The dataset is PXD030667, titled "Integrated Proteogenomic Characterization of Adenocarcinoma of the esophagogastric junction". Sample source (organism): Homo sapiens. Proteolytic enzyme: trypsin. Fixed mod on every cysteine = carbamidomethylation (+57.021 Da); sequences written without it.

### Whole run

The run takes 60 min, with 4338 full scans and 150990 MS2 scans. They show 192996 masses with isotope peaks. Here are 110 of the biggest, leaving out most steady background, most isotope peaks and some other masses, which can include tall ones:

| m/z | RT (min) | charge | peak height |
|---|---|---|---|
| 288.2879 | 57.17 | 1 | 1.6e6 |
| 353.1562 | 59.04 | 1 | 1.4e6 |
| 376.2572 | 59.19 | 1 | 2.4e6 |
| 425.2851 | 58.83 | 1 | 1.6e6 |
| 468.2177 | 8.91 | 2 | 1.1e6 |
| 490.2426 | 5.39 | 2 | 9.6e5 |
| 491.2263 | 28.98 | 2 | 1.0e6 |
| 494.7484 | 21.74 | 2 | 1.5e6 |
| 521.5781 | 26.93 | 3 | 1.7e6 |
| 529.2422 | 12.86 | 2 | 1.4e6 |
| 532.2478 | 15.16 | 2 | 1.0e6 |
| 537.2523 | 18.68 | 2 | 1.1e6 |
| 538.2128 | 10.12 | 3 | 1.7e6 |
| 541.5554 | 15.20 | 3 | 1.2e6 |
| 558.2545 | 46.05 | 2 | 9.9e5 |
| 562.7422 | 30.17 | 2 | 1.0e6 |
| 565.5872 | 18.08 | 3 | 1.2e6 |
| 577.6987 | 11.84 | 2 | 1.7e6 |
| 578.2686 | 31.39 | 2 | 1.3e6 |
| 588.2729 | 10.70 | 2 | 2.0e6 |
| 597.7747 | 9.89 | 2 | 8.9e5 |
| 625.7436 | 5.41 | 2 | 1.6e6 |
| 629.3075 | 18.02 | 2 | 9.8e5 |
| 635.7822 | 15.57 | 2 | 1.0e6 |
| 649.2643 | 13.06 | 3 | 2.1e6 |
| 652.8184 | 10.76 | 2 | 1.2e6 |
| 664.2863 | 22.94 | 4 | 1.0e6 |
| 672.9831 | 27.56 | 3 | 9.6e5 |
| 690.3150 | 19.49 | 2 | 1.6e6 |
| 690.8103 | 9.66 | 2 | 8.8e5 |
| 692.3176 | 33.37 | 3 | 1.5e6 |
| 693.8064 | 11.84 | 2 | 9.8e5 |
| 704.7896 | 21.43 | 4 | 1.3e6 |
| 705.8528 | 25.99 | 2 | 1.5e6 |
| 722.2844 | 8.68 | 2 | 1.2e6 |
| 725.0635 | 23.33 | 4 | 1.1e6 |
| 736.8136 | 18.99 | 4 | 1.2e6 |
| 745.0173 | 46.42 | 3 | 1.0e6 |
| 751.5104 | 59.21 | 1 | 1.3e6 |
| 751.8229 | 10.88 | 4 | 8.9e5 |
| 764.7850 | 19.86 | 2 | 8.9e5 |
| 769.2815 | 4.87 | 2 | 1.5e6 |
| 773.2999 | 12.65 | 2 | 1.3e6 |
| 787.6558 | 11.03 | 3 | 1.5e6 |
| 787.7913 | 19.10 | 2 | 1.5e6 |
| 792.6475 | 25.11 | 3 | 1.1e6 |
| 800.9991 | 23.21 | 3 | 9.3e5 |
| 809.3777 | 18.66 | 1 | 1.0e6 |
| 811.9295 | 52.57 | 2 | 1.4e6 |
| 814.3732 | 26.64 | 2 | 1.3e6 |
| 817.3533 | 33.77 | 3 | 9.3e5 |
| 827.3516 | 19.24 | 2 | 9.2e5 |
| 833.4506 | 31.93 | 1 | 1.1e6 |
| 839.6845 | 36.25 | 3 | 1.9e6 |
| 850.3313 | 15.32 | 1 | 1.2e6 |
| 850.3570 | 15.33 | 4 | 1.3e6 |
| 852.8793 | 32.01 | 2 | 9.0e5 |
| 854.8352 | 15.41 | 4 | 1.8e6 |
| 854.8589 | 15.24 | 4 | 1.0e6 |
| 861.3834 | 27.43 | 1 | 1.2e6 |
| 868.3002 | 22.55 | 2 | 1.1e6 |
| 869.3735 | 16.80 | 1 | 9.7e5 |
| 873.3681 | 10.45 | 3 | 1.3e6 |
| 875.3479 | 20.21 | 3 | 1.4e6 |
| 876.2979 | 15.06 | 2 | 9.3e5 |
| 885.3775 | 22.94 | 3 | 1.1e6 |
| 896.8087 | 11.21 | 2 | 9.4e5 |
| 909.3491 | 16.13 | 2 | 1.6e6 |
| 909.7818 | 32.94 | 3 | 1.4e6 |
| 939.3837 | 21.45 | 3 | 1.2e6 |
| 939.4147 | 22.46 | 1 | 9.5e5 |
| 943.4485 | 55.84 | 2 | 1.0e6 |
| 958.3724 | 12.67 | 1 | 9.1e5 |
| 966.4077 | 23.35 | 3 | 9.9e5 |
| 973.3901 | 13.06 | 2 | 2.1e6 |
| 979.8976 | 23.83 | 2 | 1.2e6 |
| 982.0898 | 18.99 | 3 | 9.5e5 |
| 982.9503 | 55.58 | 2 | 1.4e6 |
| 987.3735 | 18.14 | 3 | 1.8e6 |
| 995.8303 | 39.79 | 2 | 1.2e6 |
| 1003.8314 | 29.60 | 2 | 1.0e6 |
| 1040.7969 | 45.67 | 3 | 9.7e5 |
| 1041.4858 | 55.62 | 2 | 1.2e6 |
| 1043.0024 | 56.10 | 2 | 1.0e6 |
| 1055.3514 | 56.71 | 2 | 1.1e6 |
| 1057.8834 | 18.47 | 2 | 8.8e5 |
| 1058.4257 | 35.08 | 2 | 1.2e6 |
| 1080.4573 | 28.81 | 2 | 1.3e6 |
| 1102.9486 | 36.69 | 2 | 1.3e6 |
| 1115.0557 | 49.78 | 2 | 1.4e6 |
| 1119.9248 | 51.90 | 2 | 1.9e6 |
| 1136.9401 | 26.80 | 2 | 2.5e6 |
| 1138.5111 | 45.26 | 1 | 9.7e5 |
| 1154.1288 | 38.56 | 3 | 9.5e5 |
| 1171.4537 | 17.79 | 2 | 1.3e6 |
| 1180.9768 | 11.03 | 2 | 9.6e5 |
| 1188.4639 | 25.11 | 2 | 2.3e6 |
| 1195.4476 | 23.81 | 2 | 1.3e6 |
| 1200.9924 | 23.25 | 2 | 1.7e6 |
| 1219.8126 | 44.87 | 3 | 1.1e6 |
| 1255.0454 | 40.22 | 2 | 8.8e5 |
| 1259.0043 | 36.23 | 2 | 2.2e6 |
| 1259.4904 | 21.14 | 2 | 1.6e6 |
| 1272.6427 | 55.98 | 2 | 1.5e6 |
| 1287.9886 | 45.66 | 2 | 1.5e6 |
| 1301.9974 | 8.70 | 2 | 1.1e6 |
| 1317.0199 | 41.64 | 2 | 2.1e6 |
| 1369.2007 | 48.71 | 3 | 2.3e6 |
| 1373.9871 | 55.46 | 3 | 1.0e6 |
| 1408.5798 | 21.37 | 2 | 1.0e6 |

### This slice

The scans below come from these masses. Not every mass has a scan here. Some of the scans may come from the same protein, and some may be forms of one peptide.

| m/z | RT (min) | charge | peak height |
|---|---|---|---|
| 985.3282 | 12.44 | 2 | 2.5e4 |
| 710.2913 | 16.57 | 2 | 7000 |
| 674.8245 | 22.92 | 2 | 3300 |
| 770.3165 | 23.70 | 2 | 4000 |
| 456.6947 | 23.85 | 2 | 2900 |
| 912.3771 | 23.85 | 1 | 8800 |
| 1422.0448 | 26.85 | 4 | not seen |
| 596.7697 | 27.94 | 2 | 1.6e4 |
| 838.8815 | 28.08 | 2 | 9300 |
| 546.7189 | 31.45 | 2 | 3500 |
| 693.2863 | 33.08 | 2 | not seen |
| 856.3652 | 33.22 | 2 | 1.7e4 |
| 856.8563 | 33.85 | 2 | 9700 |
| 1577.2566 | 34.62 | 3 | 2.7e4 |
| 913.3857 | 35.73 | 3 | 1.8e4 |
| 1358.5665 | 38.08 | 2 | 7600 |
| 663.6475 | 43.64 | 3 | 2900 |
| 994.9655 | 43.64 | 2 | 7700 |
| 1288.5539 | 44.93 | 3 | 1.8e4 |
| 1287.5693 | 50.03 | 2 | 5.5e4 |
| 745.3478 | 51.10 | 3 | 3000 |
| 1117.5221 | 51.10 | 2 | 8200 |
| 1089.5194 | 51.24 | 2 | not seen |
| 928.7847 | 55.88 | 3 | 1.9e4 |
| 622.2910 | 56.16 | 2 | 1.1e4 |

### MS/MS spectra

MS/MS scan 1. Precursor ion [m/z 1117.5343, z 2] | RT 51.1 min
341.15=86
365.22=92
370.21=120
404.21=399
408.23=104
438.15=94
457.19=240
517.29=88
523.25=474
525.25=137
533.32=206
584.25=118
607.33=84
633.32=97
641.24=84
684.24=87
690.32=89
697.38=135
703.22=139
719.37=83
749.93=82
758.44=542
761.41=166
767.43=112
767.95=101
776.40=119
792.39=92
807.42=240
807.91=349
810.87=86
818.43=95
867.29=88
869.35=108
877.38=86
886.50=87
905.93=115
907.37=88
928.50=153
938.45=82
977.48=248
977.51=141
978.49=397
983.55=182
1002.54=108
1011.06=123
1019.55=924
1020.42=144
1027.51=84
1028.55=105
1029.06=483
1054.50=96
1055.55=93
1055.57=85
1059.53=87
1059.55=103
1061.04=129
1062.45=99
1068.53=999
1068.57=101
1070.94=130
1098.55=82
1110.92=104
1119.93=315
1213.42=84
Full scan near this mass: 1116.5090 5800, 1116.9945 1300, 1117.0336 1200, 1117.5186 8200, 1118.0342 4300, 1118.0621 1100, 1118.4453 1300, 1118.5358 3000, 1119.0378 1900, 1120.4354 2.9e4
Hits:
1. LS(+79.97)PQDPRPLS(+79.97)PGALQLAGEK	90%
Source protein: Histone-lysine N-methyltransferase, H3 lysine-79 specific (DOT1L, Q8TEK3)
Marked peaks:
1068.53  prec-98^2+
758.44  y7
523.25  b5-98
404.21  y4
977.48  y18^2+
807.42  y15^2+
983.55  y10
928.50  y18-98^2+
370.21  int. GALQ
776.40  b7-98
886.50  y9
341.15  int. PQD

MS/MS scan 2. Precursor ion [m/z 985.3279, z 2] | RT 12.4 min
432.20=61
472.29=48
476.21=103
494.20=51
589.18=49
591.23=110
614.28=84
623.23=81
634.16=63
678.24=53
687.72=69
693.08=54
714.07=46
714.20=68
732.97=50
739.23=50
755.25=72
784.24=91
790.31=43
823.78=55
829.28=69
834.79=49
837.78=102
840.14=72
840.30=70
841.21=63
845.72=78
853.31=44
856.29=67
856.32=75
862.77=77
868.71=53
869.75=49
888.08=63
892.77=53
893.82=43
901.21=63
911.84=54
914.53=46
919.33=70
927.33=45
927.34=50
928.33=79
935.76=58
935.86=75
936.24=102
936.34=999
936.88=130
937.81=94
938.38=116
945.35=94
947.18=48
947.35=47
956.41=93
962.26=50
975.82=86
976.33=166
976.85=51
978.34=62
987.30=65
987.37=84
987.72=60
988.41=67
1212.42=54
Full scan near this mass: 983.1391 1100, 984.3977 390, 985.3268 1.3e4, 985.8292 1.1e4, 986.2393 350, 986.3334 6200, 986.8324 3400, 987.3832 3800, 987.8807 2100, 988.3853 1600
Hits: no peptide assigned

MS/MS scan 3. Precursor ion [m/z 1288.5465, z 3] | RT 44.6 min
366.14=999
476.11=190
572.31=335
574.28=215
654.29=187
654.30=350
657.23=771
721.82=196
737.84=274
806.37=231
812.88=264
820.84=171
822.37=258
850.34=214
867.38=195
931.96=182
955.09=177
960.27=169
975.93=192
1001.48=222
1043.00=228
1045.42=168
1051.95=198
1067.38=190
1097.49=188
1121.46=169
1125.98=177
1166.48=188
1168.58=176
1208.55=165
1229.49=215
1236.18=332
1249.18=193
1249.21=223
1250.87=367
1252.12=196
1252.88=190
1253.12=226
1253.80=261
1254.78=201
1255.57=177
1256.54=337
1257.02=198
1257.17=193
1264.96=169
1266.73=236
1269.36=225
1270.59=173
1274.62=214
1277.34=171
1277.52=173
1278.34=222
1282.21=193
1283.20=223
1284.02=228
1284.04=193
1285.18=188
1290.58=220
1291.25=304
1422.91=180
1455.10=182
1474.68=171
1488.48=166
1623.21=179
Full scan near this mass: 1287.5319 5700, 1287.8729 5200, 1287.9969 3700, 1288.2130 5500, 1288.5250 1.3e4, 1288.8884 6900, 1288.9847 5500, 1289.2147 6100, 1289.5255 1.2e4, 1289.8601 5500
Hits: no confident match

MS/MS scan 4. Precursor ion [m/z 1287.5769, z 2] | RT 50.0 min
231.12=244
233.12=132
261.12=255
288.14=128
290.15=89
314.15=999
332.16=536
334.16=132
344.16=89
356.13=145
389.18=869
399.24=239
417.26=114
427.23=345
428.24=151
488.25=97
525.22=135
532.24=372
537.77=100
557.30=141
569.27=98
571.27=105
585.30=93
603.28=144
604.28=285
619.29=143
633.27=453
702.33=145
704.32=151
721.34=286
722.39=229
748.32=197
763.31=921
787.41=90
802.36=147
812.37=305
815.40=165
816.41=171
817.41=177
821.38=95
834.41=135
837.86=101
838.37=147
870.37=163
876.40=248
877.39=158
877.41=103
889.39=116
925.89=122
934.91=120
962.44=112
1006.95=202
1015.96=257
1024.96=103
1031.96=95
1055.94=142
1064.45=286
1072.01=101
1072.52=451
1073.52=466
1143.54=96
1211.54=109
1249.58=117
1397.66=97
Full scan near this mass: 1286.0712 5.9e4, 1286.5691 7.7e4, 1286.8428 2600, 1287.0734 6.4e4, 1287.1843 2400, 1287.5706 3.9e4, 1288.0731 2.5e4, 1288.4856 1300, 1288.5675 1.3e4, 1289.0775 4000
Hits: unknown

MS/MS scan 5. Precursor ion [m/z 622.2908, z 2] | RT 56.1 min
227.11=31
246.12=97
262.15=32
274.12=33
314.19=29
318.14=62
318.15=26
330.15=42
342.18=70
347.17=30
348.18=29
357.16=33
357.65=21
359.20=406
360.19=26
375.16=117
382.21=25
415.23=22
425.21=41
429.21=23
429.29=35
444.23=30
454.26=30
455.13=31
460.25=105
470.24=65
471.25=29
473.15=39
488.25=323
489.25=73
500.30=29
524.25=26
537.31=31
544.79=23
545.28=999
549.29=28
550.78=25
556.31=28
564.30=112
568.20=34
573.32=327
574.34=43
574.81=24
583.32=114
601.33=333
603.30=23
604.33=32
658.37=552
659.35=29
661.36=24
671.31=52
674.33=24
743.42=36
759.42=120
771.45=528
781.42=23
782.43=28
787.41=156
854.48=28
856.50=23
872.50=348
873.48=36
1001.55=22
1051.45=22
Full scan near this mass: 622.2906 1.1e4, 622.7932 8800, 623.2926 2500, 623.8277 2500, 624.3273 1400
Hits:
1. GS(+79.97)FTLLWPSR	99%
Source protein: Unconventional myosin-Ig (MYO1G, B0I1T2)
Marked peaks:
545.28  y4
658.37  y5
771.45  y6
359.20  y3
872.50  y7
601.33  b6-98
488.25  b5-98
787.41  b7-98
375.16  b4-98
342.18  y3-17
473.15  b4
262.15  y2
455.13  b4-18
854.48  y7-18
544.79  y9-98^2+
1001.55  y8-18
1051.45  b9-18

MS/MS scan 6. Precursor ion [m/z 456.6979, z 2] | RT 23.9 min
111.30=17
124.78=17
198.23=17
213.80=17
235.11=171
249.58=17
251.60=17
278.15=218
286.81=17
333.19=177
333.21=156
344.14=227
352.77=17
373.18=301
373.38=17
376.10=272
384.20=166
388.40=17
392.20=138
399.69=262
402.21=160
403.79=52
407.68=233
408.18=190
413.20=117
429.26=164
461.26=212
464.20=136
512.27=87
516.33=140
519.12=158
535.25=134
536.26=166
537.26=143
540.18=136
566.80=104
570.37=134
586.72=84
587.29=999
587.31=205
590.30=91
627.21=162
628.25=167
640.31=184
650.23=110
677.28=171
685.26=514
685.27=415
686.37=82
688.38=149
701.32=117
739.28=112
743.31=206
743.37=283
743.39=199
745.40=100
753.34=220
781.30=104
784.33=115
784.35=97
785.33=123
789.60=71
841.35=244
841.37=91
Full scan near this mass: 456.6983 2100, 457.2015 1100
Hits:
1. AGVGQS(+79.97)WK	99%
Source protein: Tissue factor (F3, P13726)
Marked peaks:
587.29  y5-98
685.27  y5
841.35  y7
743.39  y7-98
333.19  y2
628.25  y4
402.21  y3-98
784.33  y6
686.37  y6-98

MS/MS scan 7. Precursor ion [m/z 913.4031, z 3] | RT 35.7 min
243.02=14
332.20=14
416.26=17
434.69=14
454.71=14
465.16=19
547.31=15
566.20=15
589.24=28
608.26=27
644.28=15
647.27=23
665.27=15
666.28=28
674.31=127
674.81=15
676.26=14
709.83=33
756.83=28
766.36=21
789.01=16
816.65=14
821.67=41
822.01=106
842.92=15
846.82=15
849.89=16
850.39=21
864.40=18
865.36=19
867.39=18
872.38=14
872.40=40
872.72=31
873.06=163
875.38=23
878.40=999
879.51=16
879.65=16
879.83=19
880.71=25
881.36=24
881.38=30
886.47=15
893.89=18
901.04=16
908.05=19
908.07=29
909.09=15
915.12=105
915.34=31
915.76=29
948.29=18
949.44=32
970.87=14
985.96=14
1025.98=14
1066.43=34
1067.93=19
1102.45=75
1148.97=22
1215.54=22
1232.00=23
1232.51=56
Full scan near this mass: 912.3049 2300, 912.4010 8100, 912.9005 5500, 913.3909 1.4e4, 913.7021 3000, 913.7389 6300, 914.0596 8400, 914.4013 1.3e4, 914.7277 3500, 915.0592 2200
Hits: no reliable match

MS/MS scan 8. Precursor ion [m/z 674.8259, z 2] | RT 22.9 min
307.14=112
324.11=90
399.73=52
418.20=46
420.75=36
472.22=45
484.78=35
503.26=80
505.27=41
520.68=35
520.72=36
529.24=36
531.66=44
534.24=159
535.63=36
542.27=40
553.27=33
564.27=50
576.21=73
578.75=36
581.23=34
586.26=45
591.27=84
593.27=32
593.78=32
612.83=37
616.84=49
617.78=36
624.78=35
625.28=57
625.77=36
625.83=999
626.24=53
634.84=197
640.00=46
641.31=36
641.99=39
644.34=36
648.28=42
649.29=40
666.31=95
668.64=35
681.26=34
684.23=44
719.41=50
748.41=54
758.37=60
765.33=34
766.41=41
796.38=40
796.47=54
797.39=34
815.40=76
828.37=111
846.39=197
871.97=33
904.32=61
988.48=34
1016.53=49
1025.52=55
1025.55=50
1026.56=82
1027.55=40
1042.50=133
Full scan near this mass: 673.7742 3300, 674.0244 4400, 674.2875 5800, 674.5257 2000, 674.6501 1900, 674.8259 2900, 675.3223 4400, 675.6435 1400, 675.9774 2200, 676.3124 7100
Hits:
1. RS(+79.97)PLGGPTPVCK	99%
Source protein: 3',5'-cyclic-AMP phosphodiesterase 4A (PDE4A, P27815)
Marked peaks:
625.83  prec-98^2+
846.39  b8
534.24  b4
1042.50  b10
307.14  y2
828.37  b8-18
666.31  prec-17^2+
324.11  b2
591.27  b5
503.26  y4
815.40  y8
758.37  y7
748.41  b8-98
1025.55  y10
472.22  b9^2+
648.28  b6
797.39  y8-18

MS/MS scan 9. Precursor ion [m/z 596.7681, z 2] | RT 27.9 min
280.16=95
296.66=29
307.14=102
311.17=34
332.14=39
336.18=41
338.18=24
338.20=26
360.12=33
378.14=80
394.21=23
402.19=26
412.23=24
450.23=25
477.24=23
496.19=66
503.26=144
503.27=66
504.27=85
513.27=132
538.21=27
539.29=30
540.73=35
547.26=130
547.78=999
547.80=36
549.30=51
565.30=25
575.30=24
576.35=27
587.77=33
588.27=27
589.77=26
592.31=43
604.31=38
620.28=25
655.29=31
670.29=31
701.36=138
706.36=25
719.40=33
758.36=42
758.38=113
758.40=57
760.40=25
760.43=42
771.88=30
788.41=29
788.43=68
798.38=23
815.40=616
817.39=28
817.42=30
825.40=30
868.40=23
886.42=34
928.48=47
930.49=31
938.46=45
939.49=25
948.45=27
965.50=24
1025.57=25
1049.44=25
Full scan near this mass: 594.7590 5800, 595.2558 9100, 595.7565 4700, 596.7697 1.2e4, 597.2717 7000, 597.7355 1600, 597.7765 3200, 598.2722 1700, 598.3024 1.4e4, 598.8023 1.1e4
Against scan 8, the neutral mass is about 156.12 Da lighter. Shared peaks include that scan's y2, y4, y7 and y8.
Hits:
1. S(+79.97)PLGGPTPVCK	99%
Source protein: 3',5'-cyclic-AMP phosphodiesterase 4A (PDE4A, P27815)
Marked peaks:
547.78  prec-98^2+
815.40  y8
701.36  y6
513.27  y10^2+
758.38  y7
307.14  y2
280.16  b3-98
504.27  y10-18^2+
378.14  b3
788.43  b9-98
503.27  y4
928.48  y9
592.31  b7-98
604.31  y5
886.42  b9
587.77  prec-18^2+
588.27  prec-17^2+
948.45  b10-98
394.21  b5-98
868.40  b9-18
798.38  y8-17

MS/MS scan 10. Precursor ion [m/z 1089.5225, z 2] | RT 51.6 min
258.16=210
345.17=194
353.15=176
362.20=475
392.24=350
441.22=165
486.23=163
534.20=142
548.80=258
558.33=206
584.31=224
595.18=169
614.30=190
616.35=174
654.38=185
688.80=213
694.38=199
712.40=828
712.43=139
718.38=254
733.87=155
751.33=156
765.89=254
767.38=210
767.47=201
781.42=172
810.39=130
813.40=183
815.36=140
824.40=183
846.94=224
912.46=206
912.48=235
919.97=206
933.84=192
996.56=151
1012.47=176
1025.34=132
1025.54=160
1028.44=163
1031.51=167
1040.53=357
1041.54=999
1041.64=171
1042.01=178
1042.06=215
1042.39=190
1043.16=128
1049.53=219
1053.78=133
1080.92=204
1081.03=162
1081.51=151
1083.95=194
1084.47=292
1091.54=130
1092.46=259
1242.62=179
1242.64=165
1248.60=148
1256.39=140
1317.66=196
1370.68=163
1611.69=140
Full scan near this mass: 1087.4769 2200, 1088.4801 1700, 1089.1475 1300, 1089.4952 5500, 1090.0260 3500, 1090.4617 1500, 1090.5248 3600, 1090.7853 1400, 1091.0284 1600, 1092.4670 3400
Hits:
1. TRPWLQELSMGS(+79.97)PGPVTNK	85%
Source protein: AP-4 complex accessory subunit Tepsin (TEPSIN, Q96N21)
Marked peaks:
712.40  y7
362.20  y3
1040.53  prec-98^2+
258.16  b2
558.33  y5
694.38  y7-18
345.17  y3-17
654.38  b5
1242.62  b10
781.42  y8-98
1081.03  prec-17^2+
810.39  b15-98^2+

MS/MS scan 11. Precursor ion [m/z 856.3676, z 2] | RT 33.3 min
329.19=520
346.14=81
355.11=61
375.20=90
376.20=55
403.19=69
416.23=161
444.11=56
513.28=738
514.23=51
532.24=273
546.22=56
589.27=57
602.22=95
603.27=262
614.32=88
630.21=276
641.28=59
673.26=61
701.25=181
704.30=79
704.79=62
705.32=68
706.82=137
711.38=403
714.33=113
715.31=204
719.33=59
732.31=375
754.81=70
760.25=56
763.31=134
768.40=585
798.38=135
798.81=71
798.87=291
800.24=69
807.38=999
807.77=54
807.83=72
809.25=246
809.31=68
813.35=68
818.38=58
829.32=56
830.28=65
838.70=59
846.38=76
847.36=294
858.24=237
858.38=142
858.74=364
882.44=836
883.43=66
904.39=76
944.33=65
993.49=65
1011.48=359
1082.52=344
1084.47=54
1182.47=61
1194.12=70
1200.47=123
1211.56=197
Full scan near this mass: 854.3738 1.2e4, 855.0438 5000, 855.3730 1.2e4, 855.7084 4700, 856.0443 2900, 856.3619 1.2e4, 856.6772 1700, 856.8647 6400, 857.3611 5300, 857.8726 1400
Hits:
1. SVS(+79.97)FEAENGPTPSPGR	90%
2. S(+79.97)VSFEAENGPTPSPGR	5%
Source protein: a variant or close relative of 3',5'-cyclic-AMP phosphodiesterase 4A (PDE4A, P27815)
Marked peaks (top candidate):
807.38  prec-98^2+
882.44  y9
513.28  y5
768.40  y8
329.19  y3
711.38  y7
732.31  b7-98
1011.48  y10
1082.52  y11
847.36  prec-18^2+
630.21  b5
532.24  b5-98
603.27  b6-98
1211.56  y12
701.25  b6
416.23  y4
763.31  y14^2+
714.33  y14-98^2+
602.22  a5
614.32  y6
754.81  y14-17^2+
403.19  b4-98
830.28  b7
944.33  b8
673.26  a6

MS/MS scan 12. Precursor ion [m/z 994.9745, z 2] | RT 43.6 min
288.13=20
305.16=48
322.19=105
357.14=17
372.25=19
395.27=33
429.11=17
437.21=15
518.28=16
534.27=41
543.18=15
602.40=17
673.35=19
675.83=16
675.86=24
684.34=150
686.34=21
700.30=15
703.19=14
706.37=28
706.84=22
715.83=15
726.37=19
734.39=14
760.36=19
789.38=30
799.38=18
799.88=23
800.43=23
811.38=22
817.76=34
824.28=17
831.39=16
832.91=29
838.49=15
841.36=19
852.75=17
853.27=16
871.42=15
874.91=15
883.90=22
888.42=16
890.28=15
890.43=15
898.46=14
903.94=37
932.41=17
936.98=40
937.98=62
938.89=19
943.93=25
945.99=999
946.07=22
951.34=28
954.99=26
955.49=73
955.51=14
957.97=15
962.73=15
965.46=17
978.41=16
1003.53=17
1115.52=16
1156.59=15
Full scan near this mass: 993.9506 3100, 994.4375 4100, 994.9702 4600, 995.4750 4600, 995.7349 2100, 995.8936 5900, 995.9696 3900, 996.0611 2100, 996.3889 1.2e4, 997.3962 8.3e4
Hits:
1. LIS(+79.97)VEPRPEQPEPDFR	99%
Source protein: Unconventional myosin-Ig (MYO1G, B0I1T2)
Marked peaks:
945.99  prec-98^2+
684.34  y11^2+
322.19  y2
305.16  y2-17
534.27  y4
395.27  b4-98
789.38  y13-18^2+
832.91  y14-98^2+
760.36  y6
888.42  y7
437.21  y3

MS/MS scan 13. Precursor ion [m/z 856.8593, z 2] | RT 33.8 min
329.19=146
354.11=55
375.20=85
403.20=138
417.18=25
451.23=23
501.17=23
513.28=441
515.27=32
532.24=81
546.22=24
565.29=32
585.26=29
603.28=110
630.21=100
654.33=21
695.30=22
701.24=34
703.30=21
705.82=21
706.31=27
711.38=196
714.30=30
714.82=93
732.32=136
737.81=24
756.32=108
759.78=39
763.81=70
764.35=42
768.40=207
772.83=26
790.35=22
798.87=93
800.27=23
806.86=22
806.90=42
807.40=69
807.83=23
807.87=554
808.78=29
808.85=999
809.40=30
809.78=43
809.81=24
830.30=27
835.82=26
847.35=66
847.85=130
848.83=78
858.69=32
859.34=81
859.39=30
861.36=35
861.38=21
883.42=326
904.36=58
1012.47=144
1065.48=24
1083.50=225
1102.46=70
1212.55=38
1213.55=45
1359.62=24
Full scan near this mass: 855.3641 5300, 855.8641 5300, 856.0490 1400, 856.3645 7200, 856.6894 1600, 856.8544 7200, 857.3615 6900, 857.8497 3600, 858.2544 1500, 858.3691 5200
Against scan 11, this peptide measures about 0.98 Da heavier. Shared peaks include scan 11's b5, b7, y3, y5, y7 and y8. Moved by the same mass: scan 11's y9 to 883.42, y10 to 1012.47, y11 to 1083.50, y12 to 1212.55.
Hits:
1. S(+79.97)VSFEAEN(+0.98)GPTPSPGR	90%
Source protein: a variant or close relative of 3',5'-cyclic-AMP phosphodiesterase 4A (PDE4A, P27815)
Marked peaks:
807.87  prec-98^2+
513.28  y5
883.42  y9
1083.50  y11
768.40  y8
711.38  y7
329.19  y3
1012.47  y10
403.20  b4-98
732.32  b7-98
847.85  prec-18^2+
603.28  b6-98
630.21  b5
714.82  y14-18^2+
532.24  b5-98
1102.46  b11-98
847.35  b8-98
904.36  b9-98
354.11  b3
1213.55  y12 M+1
764.35  y15-18^2+
1212.55  y12
830.30  b7
1359.62  y13
1065.48  y11-18
501.17  b4

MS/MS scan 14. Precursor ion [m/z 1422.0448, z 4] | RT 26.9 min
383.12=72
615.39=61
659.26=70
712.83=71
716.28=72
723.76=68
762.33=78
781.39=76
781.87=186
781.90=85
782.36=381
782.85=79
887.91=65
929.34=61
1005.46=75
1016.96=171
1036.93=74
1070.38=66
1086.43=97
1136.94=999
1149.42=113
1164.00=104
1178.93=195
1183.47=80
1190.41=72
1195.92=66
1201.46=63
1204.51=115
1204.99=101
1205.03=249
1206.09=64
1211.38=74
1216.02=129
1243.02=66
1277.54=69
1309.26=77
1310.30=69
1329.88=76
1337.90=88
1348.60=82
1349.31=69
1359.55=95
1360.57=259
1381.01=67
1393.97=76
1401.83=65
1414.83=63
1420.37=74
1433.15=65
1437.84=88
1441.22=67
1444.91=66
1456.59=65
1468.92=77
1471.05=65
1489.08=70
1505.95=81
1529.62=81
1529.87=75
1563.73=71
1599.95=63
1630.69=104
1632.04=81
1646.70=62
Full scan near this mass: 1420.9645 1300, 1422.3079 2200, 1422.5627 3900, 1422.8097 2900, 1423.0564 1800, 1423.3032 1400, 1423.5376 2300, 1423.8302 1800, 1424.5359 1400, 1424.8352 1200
Hits: none found

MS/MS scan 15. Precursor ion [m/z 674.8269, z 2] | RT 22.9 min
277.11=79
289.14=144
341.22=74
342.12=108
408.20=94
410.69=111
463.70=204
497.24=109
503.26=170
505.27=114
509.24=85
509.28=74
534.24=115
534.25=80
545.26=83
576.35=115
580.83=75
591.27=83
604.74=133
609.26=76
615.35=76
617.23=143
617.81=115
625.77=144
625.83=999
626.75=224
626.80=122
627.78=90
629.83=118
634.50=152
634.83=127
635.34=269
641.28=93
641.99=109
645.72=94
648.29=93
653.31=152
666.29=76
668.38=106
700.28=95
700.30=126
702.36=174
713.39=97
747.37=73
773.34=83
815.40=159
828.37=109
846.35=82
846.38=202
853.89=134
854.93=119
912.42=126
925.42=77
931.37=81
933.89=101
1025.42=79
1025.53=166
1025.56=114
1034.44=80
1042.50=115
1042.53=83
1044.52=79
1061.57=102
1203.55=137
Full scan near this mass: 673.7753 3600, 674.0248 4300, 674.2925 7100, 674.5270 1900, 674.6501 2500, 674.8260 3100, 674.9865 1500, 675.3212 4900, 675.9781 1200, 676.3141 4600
Same precursor as scan 8 and at about the same time. Recurring here: that scan's b4, b5, b6, b8, b10, y4, y8 and y10.
Hits:
1. RS(+79.97)PLGGPTPVCK	99%
Source protein: 3',5'-cyclic-AMP phosphodiesterase 4A (PDE4A, P27815)
Marked peaks:
625.83  prec-98^2+
463.70  b9-17^2+
846.38  b8
503.26  y4
1025.53  y10
815.40  y8
1042.50  b10
828.37  b8-18
408.20  y8^2+
648.29  b6
591.27  b5
534.25  b4
925.42  b9-18

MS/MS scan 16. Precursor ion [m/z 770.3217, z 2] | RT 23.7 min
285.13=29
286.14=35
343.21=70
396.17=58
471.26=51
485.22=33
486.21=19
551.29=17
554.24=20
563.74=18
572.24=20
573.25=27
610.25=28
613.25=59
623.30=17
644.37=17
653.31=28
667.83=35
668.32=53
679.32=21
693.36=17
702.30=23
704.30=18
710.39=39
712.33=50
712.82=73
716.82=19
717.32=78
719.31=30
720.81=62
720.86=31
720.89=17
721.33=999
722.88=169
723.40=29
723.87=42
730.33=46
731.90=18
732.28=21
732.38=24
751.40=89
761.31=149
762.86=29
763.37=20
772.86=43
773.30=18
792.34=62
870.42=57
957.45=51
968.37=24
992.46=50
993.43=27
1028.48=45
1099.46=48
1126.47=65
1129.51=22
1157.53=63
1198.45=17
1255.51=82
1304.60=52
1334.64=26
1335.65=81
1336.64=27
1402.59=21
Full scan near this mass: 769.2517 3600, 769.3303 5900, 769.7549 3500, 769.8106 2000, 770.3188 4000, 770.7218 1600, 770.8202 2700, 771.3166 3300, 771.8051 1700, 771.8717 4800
Hits:
1. HFEASCGQLS(+79.97)PAR	99%
Source protein: AP-4 complex accessory subunit Tepsin (TEPSIN, Q96N21)
Marked peaks:
721.33  prec-98^2+
761.31  prec-18^2+
1255.51  y11
343.21  y3
1126.47  y10
1157.53  y11-98
396.17  b3-18
870.42  y8-98
1304.60  y12-98
957.45  y9-98
1099.46  b10-98
1028.48  y10-98
710.39  y7-98
485.22  b4
1402.59  y12
732.28  b6
572.24  b5
554.24  b5-18
563.74  y10^2+
623.30  y5

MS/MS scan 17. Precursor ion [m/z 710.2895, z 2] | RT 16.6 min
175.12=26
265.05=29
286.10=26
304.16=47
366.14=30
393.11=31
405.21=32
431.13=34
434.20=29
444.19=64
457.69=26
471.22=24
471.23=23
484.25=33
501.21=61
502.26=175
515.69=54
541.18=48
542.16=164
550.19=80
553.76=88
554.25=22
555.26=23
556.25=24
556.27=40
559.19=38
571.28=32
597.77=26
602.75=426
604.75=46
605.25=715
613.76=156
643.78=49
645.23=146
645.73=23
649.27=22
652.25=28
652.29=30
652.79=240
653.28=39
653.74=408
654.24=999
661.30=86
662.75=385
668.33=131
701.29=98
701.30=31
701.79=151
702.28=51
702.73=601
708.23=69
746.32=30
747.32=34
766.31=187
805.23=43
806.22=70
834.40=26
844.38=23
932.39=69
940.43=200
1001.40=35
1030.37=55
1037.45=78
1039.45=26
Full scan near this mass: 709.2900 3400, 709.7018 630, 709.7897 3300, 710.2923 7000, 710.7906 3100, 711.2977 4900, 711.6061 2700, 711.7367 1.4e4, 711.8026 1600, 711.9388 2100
Hits:
1. QSPS(+79.97)PPPEEESR	85%
Source protein: 3',5'-cyclic-AMP phosphodiesterase 4A (PDE4A, P27815)
Marked peaks:
602.75  y10^2+
940.43  y8
701.79  prec-17^2+
701.29  prec-18^2+
553.76  y10-98^2+
661.30  prec-98^2+
559.19  b5-18
746.32  y6
175.12  y1
649.27  y5

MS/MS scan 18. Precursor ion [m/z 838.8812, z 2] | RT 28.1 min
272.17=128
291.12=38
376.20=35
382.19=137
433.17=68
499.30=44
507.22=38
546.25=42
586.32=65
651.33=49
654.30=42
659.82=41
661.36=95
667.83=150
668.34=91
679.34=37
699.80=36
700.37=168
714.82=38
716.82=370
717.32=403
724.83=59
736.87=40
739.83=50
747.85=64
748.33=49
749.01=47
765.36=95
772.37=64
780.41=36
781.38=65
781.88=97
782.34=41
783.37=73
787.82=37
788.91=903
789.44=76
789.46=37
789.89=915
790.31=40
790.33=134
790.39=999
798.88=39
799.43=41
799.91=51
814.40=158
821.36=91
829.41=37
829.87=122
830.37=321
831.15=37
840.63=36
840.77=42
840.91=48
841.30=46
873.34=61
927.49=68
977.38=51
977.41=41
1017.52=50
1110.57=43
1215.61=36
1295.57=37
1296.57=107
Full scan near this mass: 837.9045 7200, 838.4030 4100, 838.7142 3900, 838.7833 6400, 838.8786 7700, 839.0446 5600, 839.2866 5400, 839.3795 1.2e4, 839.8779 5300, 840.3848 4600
Hits:
1. LMHSNS(+79.97)LNNSNIPR	70%
2. LMHS(+79.97)NSLNNSNIPR	30%
Source protein: 3',5'-cyclic-AMP phosphodiesterase 4A (PDE4A, P27815)
Marked peaks (top candidate):
790.39  prec-98^2+ M+1
789.89  prec-98^2+
717.32  y12^2+ M+1
716.82  y12^2+
830.37  prec-17^2+
700.37  y6
814.40  y7
667.83  y12-98^2+
382.19  b3
272.17  y2
829.87  prec-18^2+
765.36  b7-98
927.49  y8
586.32  y5
977.38  b8
499.30  y4
1110.57  y10-98
654.30  b12-98^2+
782.34  y13^2+
1295.57  y11

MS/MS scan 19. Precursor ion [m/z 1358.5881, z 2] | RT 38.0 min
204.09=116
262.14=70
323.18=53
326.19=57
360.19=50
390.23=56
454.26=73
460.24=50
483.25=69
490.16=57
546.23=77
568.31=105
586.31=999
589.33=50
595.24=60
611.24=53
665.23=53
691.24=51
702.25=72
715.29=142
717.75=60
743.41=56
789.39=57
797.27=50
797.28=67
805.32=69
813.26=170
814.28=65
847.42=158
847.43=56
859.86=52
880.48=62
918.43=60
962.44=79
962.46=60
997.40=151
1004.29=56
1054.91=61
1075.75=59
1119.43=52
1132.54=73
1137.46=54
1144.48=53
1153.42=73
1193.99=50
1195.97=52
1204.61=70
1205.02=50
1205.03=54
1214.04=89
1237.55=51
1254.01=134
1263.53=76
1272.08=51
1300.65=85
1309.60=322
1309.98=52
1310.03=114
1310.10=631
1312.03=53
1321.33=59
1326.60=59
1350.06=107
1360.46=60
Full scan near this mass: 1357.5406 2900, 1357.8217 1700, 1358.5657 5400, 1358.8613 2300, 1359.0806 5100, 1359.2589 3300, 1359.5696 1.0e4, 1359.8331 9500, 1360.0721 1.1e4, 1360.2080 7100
Hits:
1. SSAEDRS(+79.97)PENTGSSVAVDNFPQVDK	45%
2. S(+79.97)SAEDRSPENTGSSVAVDNFPQVDK	35%
3. SS(+79.97)AEDRSPENTGSSVAVDNFPQVDK	10%
Source protein: Coiled-coil domain-containing protein 186 (CCDC186, Q7Z3E2)
Marked peaks (top candidate):
586.31  y5
1310.10  prec-98^2+ M+1
1309.60  prec-98^2+
813.26  b7
715.29  b7-98
1350.06  prec-17^2+
568.31  y5-18
1300.65  y12-18
1153.42  b10
1132.54  y10
262.14  y2
962.46  y8
490.16  b5
847.43  y7
691.24  b13-17^2+

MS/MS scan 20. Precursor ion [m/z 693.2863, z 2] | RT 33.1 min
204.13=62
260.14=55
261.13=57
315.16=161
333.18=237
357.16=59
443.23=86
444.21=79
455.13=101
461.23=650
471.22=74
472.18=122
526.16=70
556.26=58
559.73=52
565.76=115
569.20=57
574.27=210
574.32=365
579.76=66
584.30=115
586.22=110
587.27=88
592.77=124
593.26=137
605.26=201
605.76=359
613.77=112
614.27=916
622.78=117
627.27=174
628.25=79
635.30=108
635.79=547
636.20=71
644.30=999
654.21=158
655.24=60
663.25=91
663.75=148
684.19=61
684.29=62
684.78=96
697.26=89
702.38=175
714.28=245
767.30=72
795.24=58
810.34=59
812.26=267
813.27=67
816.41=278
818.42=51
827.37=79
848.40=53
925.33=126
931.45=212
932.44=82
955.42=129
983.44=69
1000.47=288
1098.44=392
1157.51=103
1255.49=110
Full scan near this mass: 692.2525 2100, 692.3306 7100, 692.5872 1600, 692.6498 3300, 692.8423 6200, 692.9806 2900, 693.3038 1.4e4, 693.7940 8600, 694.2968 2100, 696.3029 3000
Hits:
1. IEM(+15.99)WDSM(+15.99)QEGK	40%
Source protein: Selenoprotein S (SELENOS, Q9BQE4), if the peptide is right
Marked peaks:
461.23  y4
333.18  y3
627.27  b5-64
315.16  y3-18
925.33  b7
684.78  prec-17^2+
443.23  y4-18
444.21  y4-17
628.25  y10-17^2+
684.29  prec-18^2+
204.13  y2
810.34  y7

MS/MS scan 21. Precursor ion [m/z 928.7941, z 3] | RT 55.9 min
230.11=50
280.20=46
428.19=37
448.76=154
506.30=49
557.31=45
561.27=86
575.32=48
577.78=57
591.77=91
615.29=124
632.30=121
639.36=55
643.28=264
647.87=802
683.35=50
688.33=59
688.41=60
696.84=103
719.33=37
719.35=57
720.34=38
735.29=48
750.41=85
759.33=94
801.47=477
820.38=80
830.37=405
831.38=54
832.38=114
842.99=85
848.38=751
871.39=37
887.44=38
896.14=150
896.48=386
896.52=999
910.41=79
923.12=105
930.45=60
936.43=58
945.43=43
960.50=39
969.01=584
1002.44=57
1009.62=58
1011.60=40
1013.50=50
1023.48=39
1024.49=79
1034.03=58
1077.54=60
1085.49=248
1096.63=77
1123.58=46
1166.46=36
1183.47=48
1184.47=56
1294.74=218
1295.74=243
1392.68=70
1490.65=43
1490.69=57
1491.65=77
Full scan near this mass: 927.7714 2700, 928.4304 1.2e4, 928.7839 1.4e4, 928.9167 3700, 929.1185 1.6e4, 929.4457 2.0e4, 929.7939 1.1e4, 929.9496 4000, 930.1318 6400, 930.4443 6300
Hits: no confident match

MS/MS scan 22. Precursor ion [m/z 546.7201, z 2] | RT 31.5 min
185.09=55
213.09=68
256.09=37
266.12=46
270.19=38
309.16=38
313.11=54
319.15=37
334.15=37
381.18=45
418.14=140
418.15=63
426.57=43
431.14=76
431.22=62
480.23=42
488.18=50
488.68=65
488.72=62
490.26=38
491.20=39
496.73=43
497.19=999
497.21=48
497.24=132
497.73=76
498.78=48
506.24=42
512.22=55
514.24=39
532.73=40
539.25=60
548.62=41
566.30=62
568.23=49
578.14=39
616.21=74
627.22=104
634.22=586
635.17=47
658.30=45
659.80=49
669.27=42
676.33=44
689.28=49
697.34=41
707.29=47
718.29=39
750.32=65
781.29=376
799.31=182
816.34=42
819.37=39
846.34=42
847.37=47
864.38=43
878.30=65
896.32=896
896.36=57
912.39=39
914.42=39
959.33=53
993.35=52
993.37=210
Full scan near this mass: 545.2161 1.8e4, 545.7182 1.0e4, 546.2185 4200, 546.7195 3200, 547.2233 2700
Hits:
1. VPDFSEY(+79.97)R	99%
Source protein: Putative cytochrome b-c1 complex subunit Rieske-like protein 1 (UQCRFS1P1, P0C7P4) (or a close relative)
Marked peaks:
497.19  y7^2+
896.32  y6
634.22  y4
781.29  y5
993.37  y7
616.21  y4-18
213.09  int. PD
878.30  y6-18
185.09  int. PD-28
488.18  y7-18^2+

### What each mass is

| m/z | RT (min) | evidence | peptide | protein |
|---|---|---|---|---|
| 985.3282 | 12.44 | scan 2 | unknown | - |
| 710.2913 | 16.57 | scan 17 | QSPS(+79.97)PPPEEESR | PDE4A |
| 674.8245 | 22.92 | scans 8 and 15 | RS(+79.97)PLGGPTPVCK | PDE4A |
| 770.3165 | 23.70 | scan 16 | HFEASCGQLS(+79.97)PAR | TEPSIN |
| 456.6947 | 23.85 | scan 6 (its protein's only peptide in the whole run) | AGVGQS(+79.97)WK | F3 (rests on one peptide) |
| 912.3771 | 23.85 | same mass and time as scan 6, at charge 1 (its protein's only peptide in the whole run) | AGVGQS(+79.97)WK | F3 (rests on one peptide) |
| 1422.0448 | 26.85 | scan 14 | unknown | - |
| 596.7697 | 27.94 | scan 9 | S(+79.97)PLGGPTPVCK | PDE4A |
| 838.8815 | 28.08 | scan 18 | LMHSNS(+79.97)LNNSNIPR (site uncertain) | PDE4A |
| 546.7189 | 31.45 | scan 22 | VPDFSEY(+79.97)R | UQCRFS1P1 (or a close relative) |
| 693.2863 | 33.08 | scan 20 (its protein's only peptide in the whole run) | IEM(+15.99)WDSM(+15.99)QEGK (only a guess) | SELENOS, if the peptide is right (rests on one peptide) |
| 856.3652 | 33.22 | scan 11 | SVS(+79.97)FEAENGPTPSPGR (site uncertain) | a variant or close relative of PDE4A |
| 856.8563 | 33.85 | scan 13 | S(+79.97)VSFEAEN(+0.98)GPTPSPGR | a variant or close relative of PDE4A |
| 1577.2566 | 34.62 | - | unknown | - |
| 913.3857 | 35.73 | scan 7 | unknown | - |
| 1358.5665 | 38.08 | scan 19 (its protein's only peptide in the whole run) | SSAEDRS(+79.97)PENTGSSVAVDNFPQVDK (site uncertain) | CCDC186 (rests on one peptide) |
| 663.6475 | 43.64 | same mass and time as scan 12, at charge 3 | LIS(+79.97)VEPRPEQPEPDFR | MYO1G |
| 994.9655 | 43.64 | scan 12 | LIS(+79.97)VEPRPEQPEPDFR | MYO1G |
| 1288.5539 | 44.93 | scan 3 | unknown | - |
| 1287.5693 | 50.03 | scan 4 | unknown | - |
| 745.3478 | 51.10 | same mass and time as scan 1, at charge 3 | LS(+79.97)PQDPRPLS(+79.97)PGALQLAGEK | DOT1L |
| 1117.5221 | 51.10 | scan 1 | LS(+79.97)PQDPRPLS(+79.97)PGALQLAGEK | DOT1L |
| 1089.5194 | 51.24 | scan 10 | TRPWLQELSMGS(+79.97)PGPVTNK | TEPSIN |
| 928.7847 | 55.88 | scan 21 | unknown | - |
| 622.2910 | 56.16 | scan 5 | GS(+79.97)FTLLWPSR | MYO1G |

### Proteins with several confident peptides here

- Scans 5 and 12: 2 peptides of Unconventional myosin-Ig (MYO1G, B0I1T2). These scans cover residues 990-1005 and 1009-1018 of its 1018 residues.
- Scans 8, 9, 11, 13, 15, 17 and 18: 5 peptides of 3',5'-cyclic-AMP phosphodiesterase 4A (PDE4A, P27815) or of its close relatives.
- Scans 10 and 16: 2 peptides of AP-4 complex accessory subunit Tepsin (TEPSIN, Q96N21). These scans cover residues 322-340 and 347-359 of its 525 residues.